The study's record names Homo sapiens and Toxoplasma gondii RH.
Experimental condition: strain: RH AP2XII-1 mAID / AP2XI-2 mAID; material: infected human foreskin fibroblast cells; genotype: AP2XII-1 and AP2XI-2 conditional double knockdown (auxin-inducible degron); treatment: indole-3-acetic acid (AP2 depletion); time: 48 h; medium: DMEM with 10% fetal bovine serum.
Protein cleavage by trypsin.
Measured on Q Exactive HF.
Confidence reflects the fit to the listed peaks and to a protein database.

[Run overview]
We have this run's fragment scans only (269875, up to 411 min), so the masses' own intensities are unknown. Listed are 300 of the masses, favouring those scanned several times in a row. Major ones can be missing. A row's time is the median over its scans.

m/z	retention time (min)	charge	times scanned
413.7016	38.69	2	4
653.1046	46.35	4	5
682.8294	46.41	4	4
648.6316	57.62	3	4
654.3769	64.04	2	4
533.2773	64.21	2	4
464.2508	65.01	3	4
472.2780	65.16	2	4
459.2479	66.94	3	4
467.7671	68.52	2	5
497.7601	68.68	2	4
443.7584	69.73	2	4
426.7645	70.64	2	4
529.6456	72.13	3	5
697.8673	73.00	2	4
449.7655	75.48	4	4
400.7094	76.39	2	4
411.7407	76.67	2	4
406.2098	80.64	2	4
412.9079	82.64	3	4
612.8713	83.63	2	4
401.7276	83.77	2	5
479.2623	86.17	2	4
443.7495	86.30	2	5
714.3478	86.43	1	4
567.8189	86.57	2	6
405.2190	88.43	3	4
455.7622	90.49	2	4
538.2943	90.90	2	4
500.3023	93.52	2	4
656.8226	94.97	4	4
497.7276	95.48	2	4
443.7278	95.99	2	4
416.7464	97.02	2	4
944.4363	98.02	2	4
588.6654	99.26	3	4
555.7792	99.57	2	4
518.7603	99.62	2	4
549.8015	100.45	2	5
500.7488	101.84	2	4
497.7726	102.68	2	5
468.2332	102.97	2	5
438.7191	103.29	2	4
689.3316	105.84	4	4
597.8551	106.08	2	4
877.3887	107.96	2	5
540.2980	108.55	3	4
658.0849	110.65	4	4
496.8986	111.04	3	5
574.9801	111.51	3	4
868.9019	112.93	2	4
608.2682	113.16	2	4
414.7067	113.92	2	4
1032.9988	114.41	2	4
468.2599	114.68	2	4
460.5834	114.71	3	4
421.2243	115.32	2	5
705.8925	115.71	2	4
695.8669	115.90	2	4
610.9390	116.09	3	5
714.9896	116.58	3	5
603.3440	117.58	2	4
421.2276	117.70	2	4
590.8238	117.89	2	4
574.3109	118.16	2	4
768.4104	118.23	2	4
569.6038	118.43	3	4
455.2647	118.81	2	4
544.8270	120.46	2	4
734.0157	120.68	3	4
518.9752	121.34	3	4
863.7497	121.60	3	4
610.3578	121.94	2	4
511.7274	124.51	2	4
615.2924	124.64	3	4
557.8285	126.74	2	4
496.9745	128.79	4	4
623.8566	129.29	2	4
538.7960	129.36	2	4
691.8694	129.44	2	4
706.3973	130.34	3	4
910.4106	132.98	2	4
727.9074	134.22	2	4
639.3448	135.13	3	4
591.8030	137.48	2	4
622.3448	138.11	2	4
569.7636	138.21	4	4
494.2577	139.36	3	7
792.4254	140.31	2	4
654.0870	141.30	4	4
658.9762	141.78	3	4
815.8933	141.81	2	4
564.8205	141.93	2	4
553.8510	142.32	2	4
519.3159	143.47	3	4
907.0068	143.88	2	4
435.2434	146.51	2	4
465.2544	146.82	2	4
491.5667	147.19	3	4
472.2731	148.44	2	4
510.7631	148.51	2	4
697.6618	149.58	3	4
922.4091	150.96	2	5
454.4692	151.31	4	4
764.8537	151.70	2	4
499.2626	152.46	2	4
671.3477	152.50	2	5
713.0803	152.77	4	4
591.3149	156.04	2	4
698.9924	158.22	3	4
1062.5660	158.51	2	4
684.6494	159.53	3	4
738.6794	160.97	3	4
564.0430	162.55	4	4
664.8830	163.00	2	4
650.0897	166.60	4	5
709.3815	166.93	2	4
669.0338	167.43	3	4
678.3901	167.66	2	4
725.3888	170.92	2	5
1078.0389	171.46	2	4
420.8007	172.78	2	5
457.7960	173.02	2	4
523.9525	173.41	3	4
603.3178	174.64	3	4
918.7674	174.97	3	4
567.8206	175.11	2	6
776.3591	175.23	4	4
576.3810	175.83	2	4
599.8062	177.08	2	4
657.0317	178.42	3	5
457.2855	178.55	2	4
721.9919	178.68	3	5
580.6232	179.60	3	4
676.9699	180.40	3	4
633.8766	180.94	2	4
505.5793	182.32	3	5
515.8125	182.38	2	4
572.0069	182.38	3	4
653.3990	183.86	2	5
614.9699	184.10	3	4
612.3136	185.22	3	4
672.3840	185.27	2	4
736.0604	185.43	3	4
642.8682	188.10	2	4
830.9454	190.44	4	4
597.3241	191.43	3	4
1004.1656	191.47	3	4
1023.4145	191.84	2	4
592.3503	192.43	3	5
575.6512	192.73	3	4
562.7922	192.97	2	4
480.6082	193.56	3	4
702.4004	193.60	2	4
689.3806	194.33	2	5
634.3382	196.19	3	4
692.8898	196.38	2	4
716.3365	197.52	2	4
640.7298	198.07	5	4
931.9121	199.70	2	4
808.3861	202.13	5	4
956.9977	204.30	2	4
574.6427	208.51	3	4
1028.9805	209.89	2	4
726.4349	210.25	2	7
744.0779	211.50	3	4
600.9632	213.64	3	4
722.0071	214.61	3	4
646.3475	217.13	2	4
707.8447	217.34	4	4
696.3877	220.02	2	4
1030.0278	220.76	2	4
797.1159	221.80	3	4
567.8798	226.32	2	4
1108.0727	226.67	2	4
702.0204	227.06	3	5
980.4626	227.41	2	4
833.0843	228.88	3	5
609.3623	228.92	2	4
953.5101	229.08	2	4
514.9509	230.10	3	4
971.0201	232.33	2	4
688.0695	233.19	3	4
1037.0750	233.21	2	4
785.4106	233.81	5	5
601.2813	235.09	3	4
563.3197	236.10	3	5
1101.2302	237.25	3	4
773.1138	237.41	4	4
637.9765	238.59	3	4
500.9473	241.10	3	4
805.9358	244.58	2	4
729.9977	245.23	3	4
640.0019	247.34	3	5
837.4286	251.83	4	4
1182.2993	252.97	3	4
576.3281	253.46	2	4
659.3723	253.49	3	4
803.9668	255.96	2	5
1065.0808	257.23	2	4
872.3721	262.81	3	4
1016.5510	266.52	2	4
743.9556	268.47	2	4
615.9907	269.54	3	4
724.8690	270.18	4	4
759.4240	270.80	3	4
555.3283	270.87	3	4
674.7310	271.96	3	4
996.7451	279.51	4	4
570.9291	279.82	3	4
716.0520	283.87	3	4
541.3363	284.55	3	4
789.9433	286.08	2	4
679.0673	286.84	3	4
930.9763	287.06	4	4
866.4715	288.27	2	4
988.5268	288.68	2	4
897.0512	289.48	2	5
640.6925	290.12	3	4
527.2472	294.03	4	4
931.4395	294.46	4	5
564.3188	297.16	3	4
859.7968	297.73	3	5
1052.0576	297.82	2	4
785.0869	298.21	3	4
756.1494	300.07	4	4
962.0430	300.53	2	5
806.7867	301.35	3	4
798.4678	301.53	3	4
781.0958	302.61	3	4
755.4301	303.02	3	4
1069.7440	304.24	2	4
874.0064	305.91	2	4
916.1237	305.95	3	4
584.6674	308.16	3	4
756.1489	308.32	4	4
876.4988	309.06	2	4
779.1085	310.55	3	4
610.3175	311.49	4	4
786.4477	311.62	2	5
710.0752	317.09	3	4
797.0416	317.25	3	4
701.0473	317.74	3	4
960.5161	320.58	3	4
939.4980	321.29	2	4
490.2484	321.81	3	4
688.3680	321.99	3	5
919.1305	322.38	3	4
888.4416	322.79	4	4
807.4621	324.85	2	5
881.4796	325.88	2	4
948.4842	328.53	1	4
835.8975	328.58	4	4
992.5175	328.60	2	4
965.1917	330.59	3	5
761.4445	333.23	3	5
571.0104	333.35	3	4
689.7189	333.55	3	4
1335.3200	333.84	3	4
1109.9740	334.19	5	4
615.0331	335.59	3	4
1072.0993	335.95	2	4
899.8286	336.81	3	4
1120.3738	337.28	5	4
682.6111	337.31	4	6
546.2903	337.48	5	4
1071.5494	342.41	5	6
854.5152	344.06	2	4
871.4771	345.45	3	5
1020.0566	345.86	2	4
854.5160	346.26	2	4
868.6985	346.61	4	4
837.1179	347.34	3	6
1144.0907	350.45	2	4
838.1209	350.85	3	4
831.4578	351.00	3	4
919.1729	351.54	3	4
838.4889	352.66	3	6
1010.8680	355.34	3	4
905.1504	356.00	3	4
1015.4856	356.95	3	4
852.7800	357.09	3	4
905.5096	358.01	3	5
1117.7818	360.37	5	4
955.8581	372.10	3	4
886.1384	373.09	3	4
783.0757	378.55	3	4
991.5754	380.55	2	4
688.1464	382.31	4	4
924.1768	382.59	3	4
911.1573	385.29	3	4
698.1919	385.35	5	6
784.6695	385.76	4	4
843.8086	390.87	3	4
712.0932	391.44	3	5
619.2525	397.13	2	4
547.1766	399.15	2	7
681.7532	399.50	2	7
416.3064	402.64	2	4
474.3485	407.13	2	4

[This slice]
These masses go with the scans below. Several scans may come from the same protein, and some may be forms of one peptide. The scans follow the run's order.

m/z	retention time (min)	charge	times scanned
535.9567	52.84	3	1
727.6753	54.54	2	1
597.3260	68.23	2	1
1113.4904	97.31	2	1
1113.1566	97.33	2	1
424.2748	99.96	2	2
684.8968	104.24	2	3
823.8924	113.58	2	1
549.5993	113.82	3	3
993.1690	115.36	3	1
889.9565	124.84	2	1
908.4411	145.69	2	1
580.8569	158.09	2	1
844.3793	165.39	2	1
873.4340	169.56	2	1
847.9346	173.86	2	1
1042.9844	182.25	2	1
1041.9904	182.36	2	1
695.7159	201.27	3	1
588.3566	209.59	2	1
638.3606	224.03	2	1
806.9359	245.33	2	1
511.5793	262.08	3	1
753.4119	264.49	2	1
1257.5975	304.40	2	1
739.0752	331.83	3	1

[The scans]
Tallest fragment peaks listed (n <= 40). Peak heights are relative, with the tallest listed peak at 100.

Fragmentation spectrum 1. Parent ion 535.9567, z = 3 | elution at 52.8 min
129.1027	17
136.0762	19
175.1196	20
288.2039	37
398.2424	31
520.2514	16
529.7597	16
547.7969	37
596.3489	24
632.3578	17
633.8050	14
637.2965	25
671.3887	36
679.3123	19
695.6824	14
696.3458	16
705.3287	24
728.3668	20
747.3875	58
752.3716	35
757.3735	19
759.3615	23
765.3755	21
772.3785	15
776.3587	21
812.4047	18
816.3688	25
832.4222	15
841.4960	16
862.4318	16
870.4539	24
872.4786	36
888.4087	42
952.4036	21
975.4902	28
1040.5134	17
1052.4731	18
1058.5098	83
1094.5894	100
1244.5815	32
Proposed peptide: VDSPLPSDKAPTPPGK
Conf.: fairly confident, 90%
Source protein: Transmembrane protein 115 (TMEM115, Q12893, Homo sapiens)
Fragment annotation:
398.24  y(4)
596.35  y(6)
1094.59  y(11)
547.80  y(11)(2+)
129.10  y(1)-18

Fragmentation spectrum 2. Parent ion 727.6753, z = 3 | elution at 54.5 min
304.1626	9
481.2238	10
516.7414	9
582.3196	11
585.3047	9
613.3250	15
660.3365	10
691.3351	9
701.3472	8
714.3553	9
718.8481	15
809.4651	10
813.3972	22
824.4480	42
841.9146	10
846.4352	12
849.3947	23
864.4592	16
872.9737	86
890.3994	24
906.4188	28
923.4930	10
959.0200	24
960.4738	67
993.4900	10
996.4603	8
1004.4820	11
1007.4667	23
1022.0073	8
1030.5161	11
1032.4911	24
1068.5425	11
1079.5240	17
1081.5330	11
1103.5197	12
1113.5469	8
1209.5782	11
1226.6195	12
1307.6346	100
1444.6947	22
Proposed peptide: DRFPSATDAAAATGGTASEAGEK
Conf.: fairly confident, 90%
Source protein: Protein phosphatase 2C domain-containing protein (TGRH88_022390, Q1JSQ6, Toxoplasma gondii)
Fragment annotation:
691.34  y(7)
849.39  y(9)
906.42  y(10)
1007.47  y(11)
890.40  b(8)
481.22  b(9)(2+)
1032.49  b(10)
516.74  b(10)(2+)
1103.52  b(11)
1004.48  a(10)

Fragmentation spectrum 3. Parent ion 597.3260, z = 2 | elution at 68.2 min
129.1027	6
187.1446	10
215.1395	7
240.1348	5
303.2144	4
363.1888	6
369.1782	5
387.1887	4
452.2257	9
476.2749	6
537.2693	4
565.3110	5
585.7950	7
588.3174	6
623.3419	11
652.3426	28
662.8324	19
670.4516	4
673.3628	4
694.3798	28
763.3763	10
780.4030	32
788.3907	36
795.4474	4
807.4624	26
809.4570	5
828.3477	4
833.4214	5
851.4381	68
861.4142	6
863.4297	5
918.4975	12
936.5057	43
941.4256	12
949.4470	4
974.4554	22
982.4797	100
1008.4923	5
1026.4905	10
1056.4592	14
Proposed peptide: EKEIAFLSEK
Conf.: confident, 99%
Source protein: Inhibitor of nuclear factor kappa-B kinase-interacting protein (IKBIP, Q70UQ0, Homo sapiens)
Fragment annotation:
363.19  y(3)
476.27  y(4)
623.34  y(5)
694.38  y(6)
807.46  y(7)
936.51  y(8)
387.19  b(3)
918.50  b(8)
129.10  y(1)-18
240.13  b(2)-18
369.18  b(3)-18
588.32  precursor-18(2+)

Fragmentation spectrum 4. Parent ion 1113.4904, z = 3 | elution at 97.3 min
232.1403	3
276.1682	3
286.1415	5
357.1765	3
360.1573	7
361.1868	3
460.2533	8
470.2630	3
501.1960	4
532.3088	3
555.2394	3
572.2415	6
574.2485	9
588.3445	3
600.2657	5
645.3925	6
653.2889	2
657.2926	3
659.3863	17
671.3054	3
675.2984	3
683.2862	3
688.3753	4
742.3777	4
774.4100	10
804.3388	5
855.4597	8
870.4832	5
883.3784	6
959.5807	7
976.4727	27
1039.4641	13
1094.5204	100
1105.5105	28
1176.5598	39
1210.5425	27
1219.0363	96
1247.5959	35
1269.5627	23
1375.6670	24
Proposed peptide: VADAGGEAETPFDVDTEEEQAAESDDAKVEGR isolated at M+1
Conf.: confident, 99%
Source protein: Protein phosphatase 2C domain-containing protein (TGRH88_022390, Q1JSQ6, Toxoplasma gondii)
Fragment annotation:
232.14  y(2)
361.19  y(3)
460.25  y(4)
588.34  y(5)
659.39  y(6)
774.41  y(7)
976.47  y(9)
1105.51  y(10)
1176.56  y(11)
1247.60  y(12)
1375.67  y(13)
1039.46  y(19)(2+)
1219.04  y(22)(2+)
1269.56  y(23)(2+)
286.14  b(3)
357.18  b(4)
600.27  b(7)
671.31  b(8)
1210.54  y(22)-17(2+)
653.29  b(8)-18
883.38  b(10)-18
360.16  int PFD
574.25  int PFDVD
675.30  int PFDVDT

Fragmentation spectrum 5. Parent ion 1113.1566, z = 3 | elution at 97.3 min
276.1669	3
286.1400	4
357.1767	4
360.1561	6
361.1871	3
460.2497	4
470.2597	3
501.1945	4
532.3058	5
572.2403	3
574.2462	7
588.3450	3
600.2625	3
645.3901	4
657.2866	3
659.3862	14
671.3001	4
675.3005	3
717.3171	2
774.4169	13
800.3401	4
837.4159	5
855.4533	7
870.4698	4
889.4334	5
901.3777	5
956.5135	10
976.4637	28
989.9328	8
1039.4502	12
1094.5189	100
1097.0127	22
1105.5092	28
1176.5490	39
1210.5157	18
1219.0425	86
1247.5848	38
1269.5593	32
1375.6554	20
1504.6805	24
Proposed peptide: VADAGGEAETPFDVDTEEEQAAESDDAKVEGR
Conf.: confident, 99%
Source protein: Protein phosphatase 2C domain-containing protein (TGRH88_022390, Q1JSQ6, Toxoplasma gondii)
Fragment annotation:
361.19  y(3)
460.25  y(4)
588.35  y(5)
659.39  y(6)
774.42  y(7)
889.43  y(8)
976.46  y(9)
1105.51  y(10)
1176.55  y(11)
1247.58  y(12)
1375.66  y(13)
1504.68  y(14)
989.93  y(18)(2+)
1039.45  y(19)(2+)
1219.04  y(22)(2+)
1269.56  y(23)(2+)
286.14  b(3)
357.18  b(4)
600.26  b(7)
671.30  b(8)
800.34  b(9)
901.38  b(10)
1210.52  y(22)-17(2+)
360.16  int PFD
574.25  int PFDVD
675.30  int PFDVDT

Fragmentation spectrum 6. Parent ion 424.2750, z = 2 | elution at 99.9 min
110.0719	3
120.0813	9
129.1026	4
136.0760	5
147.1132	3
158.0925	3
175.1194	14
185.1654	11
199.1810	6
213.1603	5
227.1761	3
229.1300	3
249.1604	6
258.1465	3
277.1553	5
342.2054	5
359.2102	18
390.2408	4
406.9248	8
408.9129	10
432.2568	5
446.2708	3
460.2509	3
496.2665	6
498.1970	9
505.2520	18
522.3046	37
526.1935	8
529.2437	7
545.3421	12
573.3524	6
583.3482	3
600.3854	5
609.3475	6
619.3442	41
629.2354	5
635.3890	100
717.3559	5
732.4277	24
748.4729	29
Proposed peptide: VLLYLAR
Conf.: leaning, 75%
Could also be: another sequence or form (doubtful, 25%)
Fragment annotation:
175.12  y(1)
522.30  y(4)
635.39  y(5)
748.47  y(6)
213.16  b(2)
158.09  y(1)-17
229.13  y(2)-17
185.17  a(2)
199.18  int LL-28
227.18  int LL
249.16  int LY-28
277.16  int LY
390.24  int LLY
136.08  imm. Y

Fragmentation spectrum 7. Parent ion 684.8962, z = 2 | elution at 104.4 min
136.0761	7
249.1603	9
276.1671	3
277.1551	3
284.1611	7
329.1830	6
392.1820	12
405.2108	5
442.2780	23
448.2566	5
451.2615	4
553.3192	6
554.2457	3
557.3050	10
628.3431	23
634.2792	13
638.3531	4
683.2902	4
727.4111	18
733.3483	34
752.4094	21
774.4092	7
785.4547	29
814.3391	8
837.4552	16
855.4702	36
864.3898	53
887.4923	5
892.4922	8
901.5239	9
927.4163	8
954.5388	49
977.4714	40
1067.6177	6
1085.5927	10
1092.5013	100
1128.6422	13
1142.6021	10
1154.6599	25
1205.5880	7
Proposed peptide: LIDELPQTLQAK
Conf.: fairly confident, 90%
Source protein: Transmembrane protein (TGRH88_044800, A0A7J6K0L9, Toxoplasma gondii)
Fragment annotation:
785.45  y(7)
1142.60  y(10)
628.34  y(11)(2+)
329.18  y(3)-17
892.49  b(8)-18

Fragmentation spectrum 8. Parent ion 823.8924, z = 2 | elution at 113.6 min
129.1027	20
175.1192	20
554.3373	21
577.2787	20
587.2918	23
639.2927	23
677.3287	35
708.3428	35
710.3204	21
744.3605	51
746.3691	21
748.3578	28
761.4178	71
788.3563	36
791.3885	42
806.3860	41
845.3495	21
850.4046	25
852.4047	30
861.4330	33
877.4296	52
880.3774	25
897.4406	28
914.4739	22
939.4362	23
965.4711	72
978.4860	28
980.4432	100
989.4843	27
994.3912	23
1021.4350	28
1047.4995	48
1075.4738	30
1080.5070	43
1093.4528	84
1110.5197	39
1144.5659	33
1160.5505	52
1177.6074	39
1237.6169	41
Proposed peptide: GSEDDKTC(cam)TVLFFK
Conf.: tentative, 60%
Could also be: another sequence or form (tentative, 40%)
Source protein: Protein phosphatase 2C domain-containing protein (TGRH88_022390, Q1JSQ6, Toxoplasma gondii), if the peptide is right
Fragment annotation:
554.34  y(4)
914.47  y(7)
994.39  b(9)
1093.45  b(10)
129.10  y(1)-18
897.44  y(7)-17

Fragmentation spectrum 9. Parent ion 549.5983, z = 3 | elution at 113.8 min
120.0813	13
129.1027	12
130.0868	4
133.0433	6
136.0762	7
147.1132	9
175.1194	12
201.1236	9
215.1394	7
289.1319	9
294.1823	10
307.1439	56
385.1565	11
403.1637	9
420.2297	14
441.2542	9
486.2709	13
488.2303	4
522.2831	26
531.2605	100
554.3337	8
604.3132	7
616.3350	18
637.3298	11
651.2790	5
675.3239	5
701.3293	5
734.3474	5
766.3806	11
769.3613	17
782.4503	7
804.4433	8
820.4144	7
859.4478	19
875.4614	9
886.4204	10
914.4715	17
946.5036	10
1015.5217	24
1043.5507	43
Proposed peptide: GSEDDKTC(cam)TVLFFK
Conf.: fairly confident, 90%
Source protein: Protein phosphatase 2C domain-containing protein (TGRH88_022390, Q1JSQ6, Toxoplasma gondii)
Fragment annotation:
147.11  y(1)
294.18  y(2)
441.25  y(3)
554.33  y(4)
914.47  y(7)
1015.52  y(8)
129.10  y(1)-18
130.09  y(1)-17
120.08  imm. F
133.04  imm. C(cam)

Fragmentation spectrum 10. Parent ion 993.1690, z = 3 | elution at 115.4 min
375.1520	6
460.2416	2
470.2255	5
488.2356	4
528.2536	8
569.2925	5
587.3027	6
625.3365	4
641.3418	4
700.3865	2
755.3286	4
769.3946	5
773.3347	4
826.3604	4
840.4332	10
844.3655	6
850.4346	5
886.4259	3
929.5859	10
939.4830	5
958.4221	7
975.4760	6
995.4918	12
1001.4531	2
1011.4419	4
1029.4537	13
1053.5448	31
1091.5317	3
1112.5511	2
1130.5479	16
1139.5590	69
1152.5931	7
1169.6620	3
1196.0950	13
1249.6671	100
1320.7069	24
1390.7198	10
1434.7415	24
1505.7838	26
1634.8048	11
Proposed peptide: TTGDIVLPSTGEATEANAPVGGVAQIHESR
Conf.: confident, 99%
Source protein: Protein phosphatase 2C domain-containing protein (TGRH88_022390, Q1JSQ6, Toxoplasma gondii)
Fragment annotation:
528.25  y(4)
641.34  y(5)
769.39  y(6)
840.43  y(7)
1053.54  y(10)
1249.67  y(12)
625.34  y(12)(2+)
1320.71  y(13)
1434.74  y(14)
1505.78  y(15)
1139.56  y(23)(2+)
1196.10  y(24)(2+)
375.15  b(4)
488.24  b(5)
587.30  b(6)
700.39  b(7)
1130.55  y(23)-18(2+)
470.23  b(5)-18
569.29  b(6)-18
460.24  a(5)

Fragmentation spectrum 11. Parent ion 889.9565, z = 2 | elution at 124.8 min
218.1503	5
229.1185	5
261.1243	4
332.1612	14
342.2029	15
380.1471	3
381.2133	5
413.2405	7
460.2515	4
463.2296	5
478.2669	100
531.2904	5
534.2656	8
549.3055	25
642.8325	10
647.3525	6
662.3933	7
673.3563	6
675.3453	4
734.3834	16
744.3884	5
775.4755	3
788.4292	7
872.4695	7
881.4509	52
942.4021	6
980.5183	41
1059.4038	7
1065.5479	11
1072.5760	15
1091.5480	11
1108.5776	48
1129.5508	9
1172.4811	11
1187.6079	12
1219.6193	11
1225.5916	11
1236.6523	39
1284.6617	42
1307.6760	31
Proposed peptide: LTEQAQQVFSLASGSGR
Conf.: confident, 99%
Source protein: Transmembrane protein (TGRH88_044800, A0A7J6K0L9, Toxoplasma gondii)
Fragment annotation:
463.23  y(5)
534.27  y(6)
647.35  y(7)
734.38  y(8)
881.45  y(9)
980.52  y(10)
1108.58  y(11)
1236.65  y(12)
1307.68  y(13)
1091.55  y(11)-17
1219.62  y(12)-17
Looks chimeric with: SYELPDGNIITVGNER (2+), giving b(3) 380.15, y(6) 675.35, y(7) 788.43, y(10) 1072.58, y(11) 1187.61, y(12) 1284.66

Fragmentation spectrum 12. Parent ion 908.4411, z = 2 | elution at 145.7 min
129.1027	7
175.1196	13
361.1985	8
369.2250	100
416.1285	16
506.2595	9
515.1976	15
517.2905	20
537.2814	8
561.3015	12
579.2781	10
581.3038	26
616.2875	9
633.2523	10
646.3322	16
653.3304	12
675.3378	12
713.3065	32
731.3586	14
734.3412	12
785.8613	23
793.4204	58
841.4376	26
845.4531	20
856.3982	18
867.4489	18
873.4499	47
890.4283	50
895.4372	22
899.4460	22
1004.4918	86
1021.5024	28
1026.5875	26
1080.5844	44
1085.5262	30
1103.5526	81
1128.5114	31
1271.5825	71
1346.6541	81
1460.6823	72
Proposed peptide: VQQNGGEVMNIEGVWR
Conf.: fairly confident, 90%
Source protein: Protein phosphatase 2C domain-containing protein (TGRH88_022390, Q1JSQ6, Toxoplasma gondii)
Fragment annotation:
175.12  y(1)
361.20  y(2)
517.29  y(4)
646.33  y(5)
873.45  y(7)
1004.49  y(8)
1103.55  y(9)
1346.65  y(12)
1460.68  y(13)
785.86  y(14)-18(2+)
899.45  precursor-18(2+)

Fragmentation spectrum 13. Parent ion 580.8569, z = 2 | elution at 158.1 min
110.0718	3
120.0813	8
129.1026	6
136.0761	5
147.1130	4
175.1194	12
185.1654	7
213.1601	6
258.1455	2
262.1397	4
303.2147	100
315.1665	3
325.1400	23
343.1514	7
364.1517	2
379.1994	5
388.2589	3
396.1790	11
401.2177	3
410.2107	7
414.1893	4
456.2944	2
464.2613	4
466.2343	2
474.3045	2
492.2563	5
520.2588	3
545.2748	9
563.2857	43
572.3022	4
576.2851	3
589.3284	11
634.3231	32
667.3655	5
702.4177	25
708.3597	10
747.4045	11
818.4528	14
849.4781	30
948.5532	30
Proposed peptide: LVVFLSNLQK
Conf.: confident, 99%
Source protein: Transmembrane protein (TGRH88_044800, A0A7J6K0L9, Toxoplasma gondii)
Fragment annotation:
147.11  y(1)
388.26  y(3)
589.33  y(5)
702.42  y(6)
849.48  y(7)
948.55  y(8)
213.16  b(2)
129.10  y(1)-18
258.15  y(2)-17
572.30  y(5)-17
185.17  a(2)
315.17  int LSN
120.08  imm. F

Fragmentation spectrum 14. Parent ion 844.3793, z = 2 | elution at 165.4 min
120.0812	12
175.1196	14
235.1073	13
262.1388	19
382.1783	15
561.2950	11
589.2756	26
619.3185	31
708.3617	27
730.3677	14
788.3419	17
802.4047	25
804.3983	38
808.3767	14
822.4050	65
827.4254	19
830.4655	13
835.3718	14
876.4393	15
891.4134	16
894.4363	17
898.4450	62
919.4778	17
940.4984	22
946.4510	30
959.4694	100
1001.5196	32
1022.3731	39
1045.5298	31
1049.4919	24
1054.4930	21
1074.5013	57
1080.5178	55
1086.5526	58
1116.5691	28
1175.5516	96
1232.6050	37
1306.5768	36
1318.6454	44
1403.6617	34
Proposed peptide: SFFMTDHNFLDSAR
Conf.: confident, 99%
Source protein: Protein phosphatase 2C domain-containing protein (TGRH88_022390, Q1JSQ6, Toxoplasma gondii)
Fragment annotation:
175.12  y(1)
561.30  y(5)
708.36  y(6)
822.41  y(7)
959.47  y(8)
1074.50  y(9)
1175.55  y(10)
1306.58  y(11)
235.11  b(2)
382.18  b(3)
804.40  y(7)-18
835.37  precursor-18(2+)
120.08  imm. F

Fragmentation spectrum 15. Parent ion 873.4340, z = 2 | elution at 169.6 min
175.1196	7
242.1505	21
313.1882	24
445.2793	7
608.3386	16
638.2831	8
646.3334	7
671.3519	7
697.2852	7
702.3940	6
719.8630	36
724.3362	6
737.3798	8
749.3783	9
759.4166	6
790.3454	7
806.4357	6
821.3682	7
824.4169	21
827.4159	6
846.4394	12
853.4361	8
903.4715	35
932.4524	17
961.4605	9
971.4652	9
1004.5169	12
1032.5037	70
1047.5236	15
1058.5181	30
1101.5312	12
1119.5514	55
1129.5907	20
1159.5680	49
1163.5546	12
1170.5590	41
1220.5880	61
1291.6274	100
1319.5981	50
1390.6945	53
Proposed peptide: LQALC(cam)TSFSEYIQGK isolated at M+1
Conf.: confident, 99%
Source protein: Transmembrane protein (TGRH88_044800, A0A7J6K0L9, Toxoplasma gondii)
Fragment annotation:
445.28  y(4)
608.34  y(5)
737.38  y(6)
824.42  y(7)
1058.52  y(9)
1159.57  y(10)
1319.60  y(11)
242.15  b(2)
313.19  b(3)

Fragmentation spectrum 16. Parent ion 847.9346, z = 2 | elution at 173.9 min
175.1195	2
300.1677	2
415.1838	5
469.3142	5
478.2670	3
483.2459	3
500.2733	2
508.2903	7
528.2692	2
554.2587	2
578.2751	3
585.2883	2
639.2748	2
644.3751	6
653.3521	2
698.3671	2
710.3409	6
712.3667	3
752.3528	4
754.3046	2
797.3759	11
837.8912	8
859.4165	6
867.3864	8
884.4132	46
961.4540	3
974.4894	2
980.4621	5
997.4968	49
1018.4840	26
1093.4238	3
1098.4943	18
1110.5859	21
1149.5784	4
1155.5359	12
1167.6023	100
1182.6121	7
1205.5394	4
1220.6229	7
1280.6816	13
Proposed peptide: GLEDIGLLSSSDVYAR
Conf.: confident, 99%
Source protein: Protein phosphatase 2C domain-containing protein (TGRH88_022390, Q1JSQ6, Toxoplasma gondii)
Fragment annotation:
175.12  y(1)
508.29  y(4)
710.34  y(6)
797.38  y(7)
884.41  y(8)
997.50  y(9)
1110.59  y(10)
1167.60  y(11)
1280.68  y(12)
415.18  b(4)
528.27  b(5)
585.29  b(6)
698.37  b(7)
867.39  y(8)-17
980.46  y(9)-17
1149.58  y(11)-18
500.27  a(5)

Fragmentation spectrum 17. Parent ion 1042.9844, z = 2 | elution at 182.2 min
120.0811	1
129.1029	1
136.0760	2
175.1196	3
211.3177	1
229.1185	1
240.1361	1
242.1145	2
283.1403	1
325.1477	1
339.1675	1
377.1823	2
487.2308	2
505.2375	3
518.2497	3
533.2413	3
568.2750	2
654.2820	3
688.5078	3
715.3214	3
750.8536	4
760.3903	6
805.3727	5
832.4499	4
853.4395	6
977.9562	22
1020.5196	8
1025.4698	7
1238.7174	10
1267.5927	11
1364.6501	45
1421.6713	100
Proposed peptide: GAPGSYQ(deam)GPSC(cam)LFLEEVDR isolated at M+2
Conf.: leaning, 80%
Could also be: GAPGSYQGPSC(cam)LFLEEVDR isolated at M+3 (doubtful, 5%)
The 1 Da shift has two readings: isotope or deamidation.
Source protein: Transmembrane protein (TGRH88_044800, A0A7J6K0L9, Toxoplasma gondii)
Fragment annotation, taking the likeliest candidate:
175.12  y(1)
518.25  y(4)
760.39  y(6)
1020.52  y(8)
1267.59  y(10)
1364.65  y(11)
1421.67  y(12)
977.96  y(17)(2+)
283.14  b(4)
533.24  b(6)
505.24  a(6)
229.12  int EV
242.11  int PGS
120.08  imm. F
136.08  imm. Y

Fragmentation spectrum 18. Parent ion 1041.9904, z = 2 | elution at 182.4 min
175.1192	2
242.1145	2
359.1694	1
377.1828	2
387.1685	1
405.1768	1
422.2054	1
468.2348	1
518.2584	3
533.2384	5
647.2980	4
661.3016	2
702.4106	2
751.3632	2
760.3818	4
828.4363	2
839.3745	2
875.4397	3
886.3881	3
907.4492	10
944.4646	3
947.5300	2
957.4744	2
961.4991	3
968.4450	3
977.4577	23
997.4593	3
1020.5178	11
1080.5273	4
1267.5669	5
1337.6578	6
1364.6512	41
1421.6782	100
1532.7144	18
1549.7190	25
Proposed peptide: GAPGSYQGPSC(cam)LFLEEVDR isolated at M+1
Conf.: confident, 99%
Source protein: Transmembrane protein (TGRH88_044800, A0A7J6K0L9, Toxoplasma gondii)
Fragment annotation:
175.12  y(1)
518.26  y(4)
647.30  y(5)
760.38  y(6)
907.45  y(7)
1020.52  y(8)
1364.65  y(11)
1421.68  y(12)
1549.72  y(13)
977.46  y(17)(2+)
533.24  b(6)
661.30  b(7)
1532.71  y(13)-17
968.45  y(17)-18(2+)
242.11  int PGS
405.18  int PGSY

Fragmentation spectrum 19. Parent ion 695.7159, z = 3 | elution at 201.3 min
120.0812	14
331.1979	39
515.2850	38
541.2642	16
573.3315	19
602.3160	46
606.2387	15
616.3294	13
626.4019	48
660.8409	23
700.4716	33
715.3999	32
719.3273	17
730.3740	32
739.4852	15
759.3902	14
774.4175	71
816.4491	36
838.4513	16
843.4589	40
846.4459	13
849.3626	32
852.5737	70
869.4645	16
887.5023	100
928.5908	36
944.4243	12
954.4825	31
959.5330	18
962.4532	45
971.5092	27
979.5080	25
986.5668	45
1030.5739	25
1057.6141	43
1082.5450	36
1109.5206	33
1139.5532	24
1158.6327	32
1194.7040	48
Proposed peptide: KPSNFSLLVQQLNDGLPSK
Conf.: fairly confident, 90%
Source protein: Protein phosphatase 2C domain-containing protein (TGRH88_022390, Q1JSQ6, Toxoplasma gondii)
Fragment annotation:
331.20  y(3)
616.33  y(6)
730.37  y(7)
843.46  y(8)
971.51  y(9)
774.42  b(7)
887.50  b(8)
986.57  b(9)
954.48  y(9)-17
1082.55  y(10)-17
869.46  b(16)-17(2+)
120.08  imm. F

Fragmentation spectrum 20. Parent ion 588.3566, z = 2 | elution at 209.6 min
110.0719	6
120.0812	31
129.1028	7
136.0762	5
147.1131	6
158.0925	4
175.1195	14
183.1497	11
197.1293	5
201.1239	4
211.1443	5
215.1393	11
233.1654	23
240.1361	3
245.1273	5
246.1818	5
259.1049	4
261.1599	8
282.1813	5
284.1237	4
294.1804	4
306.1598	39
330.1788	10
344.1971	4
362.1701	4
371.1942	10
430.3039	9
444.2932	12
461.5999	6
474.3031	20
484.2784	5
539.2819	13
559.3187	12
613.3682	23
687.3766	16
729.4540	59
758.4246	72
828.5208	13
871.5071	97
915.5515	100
Proposed peptide: FLSVGLEALVK
Conf.: confident, 99%
Source protein: Protein phosphatase 2C domain-containing protein (TGRH88_022390, Q1JSQ6, Toxoplasma gondii)
Fragment annotation:
147.11  y(1)
246.18  y(2)
430.30  y(4)
729.45  y(7)
828.52  y(8)
915.55  y(9)
261.16  b(2)
129.10  y(1)-18
330.18  b(3)-18
233.17  a(2)
371.19  int GLEA
120.08  imm. F
Looks chimeric with: SGNFQFAHLAQDVLGR (3+), giving y(1) 175.12, b(3) 259.10, y(4) 444.29, y(5) 559.32, y(6) 687.38, y(8) 871.51

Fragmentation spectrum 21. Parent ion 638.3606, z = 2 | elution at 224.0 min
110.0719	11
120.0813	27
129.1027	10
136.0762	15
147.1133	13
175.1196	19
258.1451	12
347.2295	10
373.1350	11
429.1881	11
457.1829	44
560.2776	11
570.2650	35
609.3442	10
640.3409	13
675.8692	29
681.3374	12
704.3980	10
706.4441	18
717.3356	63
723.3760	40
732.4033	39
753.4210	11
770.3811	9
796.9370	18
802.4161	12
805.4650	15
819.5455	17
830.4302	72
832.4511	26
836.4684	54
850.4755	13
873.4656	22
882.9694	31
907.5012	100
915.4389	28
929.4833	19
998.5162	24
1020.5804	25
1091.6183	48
Proposed peptide: DGFHIFIVSIK
Conf.: confident, 99%
Source protein: Transmembrane protein 87B (TMEM87B, Q96K49, Homo sapiens)
Fragment annotation:
147.11  y(1)
347.23  y(3)
706.44  y(6)
819.55  y(7)
457.18  b(4)
570.27  b(5)
717.34  b(6)
830.43  b(7)
929.48  b(8)
129.10  y(1)-18
998.52  b(9)-18
429.19  a(4)
110.07  imm. H
120.08  imm. F

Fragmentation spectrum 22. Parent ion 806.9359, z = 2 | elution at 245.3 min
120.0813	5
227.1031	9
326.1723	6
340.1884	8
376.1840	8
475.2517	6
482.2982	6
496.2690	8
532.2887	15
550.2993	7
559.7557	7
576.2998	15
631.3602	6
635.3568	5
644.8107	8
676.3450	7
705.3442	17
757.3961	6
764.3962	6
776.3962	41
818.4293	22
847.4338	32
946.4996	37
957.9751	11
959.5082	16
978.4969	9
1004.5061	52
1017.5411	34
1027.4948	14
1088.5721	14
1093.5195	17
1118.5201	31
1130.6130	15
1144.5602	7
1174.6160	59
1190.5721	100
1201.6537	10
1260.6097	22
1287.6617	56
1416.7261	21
Proposed peptide: VPELGLWLETVNDK
Conf.: confident, 99%
Source protein: Transmembrane protein 87B (TMEM87B, Q96K49, Homo sapiens)
Fragment annotation:
376.18  y(3)
475.25  y(4)
576.30  y(5)
705.34  y(6)
818.43  y(7)
1004.51  y(8)
1174.62  y(10)
1416.73  y(12)
757.40  y(13)(2+)
326.17  b(3)
550.30  y(9)-18(2+)
635.36  y(11)-18(2+)
340.19  int PEL

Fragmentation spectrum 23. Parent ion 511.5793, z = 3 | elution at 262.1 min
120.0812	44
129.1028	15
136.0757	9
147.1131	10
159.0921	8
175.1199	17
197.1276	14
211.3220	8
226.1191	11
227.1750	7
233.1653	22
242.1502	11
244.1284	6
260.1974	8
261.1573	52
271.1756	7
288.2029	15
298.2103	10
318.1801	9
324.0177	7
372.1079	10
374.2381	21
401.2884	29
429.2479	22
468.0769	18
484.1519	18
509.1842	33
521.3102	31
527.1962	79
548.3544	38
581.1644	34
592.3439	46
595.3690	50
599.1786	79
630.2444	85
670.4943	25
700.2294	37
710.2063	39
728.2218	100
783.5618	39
Proposed peptide: unknown

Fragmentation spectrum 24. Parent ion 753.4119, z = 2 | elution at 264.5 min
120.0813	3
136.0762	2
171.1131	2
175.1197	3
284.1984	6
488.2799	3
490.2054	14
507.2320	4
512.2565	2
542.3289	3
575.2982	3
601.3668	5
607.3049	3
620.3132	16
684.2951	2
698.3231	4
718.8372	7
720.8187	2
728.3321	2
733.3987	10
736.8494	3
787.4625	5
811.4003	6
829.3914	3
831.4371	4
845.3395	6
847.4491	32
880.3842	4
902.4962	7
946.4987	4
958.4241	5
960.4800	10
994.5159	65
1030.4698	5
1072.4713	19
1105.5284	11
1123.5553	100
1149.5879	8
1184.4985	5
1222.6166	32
Proposed peptide: LGLVEFNILW(diox)NR
Conf.: fairly confident, 90%
Source protein: Calpain-1 catalytic subunit (CAPN1, P07384, Homo sapiens)
Fragment annotation:
175.12  y(1)
507.23  y(3)
620.31  y(4)
733.40  y(5)
847.45  y(6)
994.52  y(7)
1123.56  y(8)
1222.62  y(9)
171.11  b(2)
284.20  b(3)
490.21  y(3)-17
1105.53  y(8)-18
120.08  imm. F

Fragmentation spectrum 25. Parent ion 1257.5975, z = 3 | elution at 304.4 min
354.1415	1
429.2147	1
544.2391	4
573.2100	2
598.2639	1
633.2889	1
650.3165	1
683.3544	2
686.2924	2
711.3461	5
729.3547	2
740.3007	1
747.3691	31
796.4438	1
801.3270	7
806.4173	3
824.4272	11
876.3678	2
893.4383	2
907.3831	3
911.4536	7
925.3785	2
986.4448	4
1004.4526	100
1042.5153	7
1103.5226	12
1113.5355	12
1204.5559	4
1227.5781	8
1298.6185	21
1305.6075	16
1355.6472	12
Proposed peptide: unassigned

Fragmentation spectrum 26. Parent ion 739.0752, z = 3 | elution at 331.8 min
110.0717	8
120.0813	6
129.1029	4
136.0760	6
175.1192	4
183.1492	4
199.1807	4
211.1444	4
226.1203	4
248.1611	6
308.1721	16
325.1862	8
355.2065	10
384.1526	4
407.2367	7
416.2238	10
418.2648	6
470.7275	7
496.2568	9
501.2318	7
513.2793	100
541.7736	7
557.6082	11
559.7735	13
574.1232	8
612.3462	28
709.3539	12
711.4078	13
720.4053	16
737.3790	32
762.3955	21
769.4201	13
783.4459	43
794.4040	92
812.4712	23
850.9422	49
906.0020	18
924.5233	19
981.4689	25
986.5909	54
Proposed peptide: no confident match

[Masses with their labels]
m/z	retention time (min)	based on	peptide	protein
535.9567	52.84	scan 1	VDSPLPSDKAPTPPGK	TMEM115
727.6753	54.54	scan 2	DRFPSATDAAAATGGTASEAGEK	Protein phosphatase 2C domain-containing protein (Q1JSQ6)
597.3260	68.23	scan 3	EKEIAFLSEK	IKBIP
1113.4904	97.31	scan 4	VADAGGEAETPFDVDTEEEQAAESDDAKVEGR isolated at M+1	Protein phosphatase 2C domain-containing protein (Q1JSQ6)
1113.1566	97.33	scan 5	VADAGGEAETPFDVDTEEEQAAESDDAKVEGR	Protein phosphatase 2C domain-containing protein (Q1JSQ6)
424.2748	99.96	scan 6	VLLYLAR (uncertain)	-
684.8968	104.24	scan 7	LIDELPQTLQAK	Transmembrane protein (A0A7J6K0L9)
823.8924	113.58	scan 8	GSEDDKTC(cam)TVLFFK (uncertain)	Protein phosphatase 2C domain-containing protein (Q1JSQ6), if the peptide is right
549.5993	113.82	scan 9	GSEDDKTC(cam)TVLFFK	Protein phosphatase 2C domain-containing protein (Q1JSQ6)
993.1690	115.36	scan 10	TTGDIVLPSTGEATEANAPVGGVAQIHESR	Protein phosphatase 2C domain-containing protein (Q1JSQ6)
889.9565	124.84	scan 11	LTEQAQQVFSLASGSGR	Transmembrane protein (A0A7J6K0L9)
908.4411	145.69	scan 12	VQQNGGEVMNIEGVWR	Protein phosphatase 2C domain-containing protein (Q1JSQ6)
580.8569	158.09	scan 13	LVVFLSNLQK	Transmembrane protein (A0A7J6K0L9)
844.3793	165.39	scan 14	SFFMTDHNFLDSAR	Protein phosphatase 2C domain-containing protein (Q1JSQ6)
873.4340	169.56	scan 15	LQALC(cam)TSFSEYIQGK isolated at M+1	Transmembrane protein (A0A7J6K0L9)
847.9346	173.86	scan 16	GLEDIGLLSSSDVYAR	Protein phosphatase 2C domain-containing protein (Q1JSQ6)
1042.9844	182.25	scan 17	GAPGSYQ(deam)GPSC(cam)LFLEEVDR isolated at M+2 (uncertain)	Transmembrane protein (A0A7J6K0L9)
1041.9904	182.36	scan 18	GAPGSYQGPSC(cam)LFLEEVDR isolated at M+1	Transmembrane protein (A0A7J6K0L9)
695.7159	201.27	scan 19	KPSNFSLLVQQLNDGLPSK	Protein phosphatase 2C domain-containing protein (Q1JSQ6)
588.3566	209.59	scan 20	FLSVGLEALVK	Protein phosphatase 2C domain-containing protein (Q1JSQ6)
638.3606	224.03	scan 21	DGFHIFIVSIK	TMEM87B
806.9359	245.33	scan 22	VPELGLWLETVNDK	TMEM87B
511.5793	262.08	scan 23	unknown	-
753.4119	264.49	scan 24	LGLVEFNILW(diox)NR	CAPN1
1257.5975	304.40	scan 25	unknown	-
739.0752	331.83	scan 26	unknown	-

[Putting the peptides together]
- Scans 2, 4, 5, 9, 10, 12, 14, 16, 19 and 20: 9 peptides of Protein phosphatase 2C domain-containing protein (TGRH88_022390, Q1JSQ6, Toxoplasma gondii). These scans cover residues 23-54, 100-129, 284-302, 308-318, 323-336, 400-415, 509-522, 526-548 and 663-678 of its 709 residues. Scan 8 may belong here too.
- Scans 7, 11, 13, 15, 17 and 18: 5 peptides of Transmembrane protein (TGRH88_044800, A0A7J6K0L9, Toxoplasma gondii). These scans cover residues 425-439, 537-555, 704-715, 729-745 and 767-776 of its 1022 residues.
- Scans 21 and 22: 2 peptides of Transmembrane protein 87B (TMEM87B, Q96K49, Homo sapiens). These scans cover residues 43-56 and 176-186 of its 555 residues.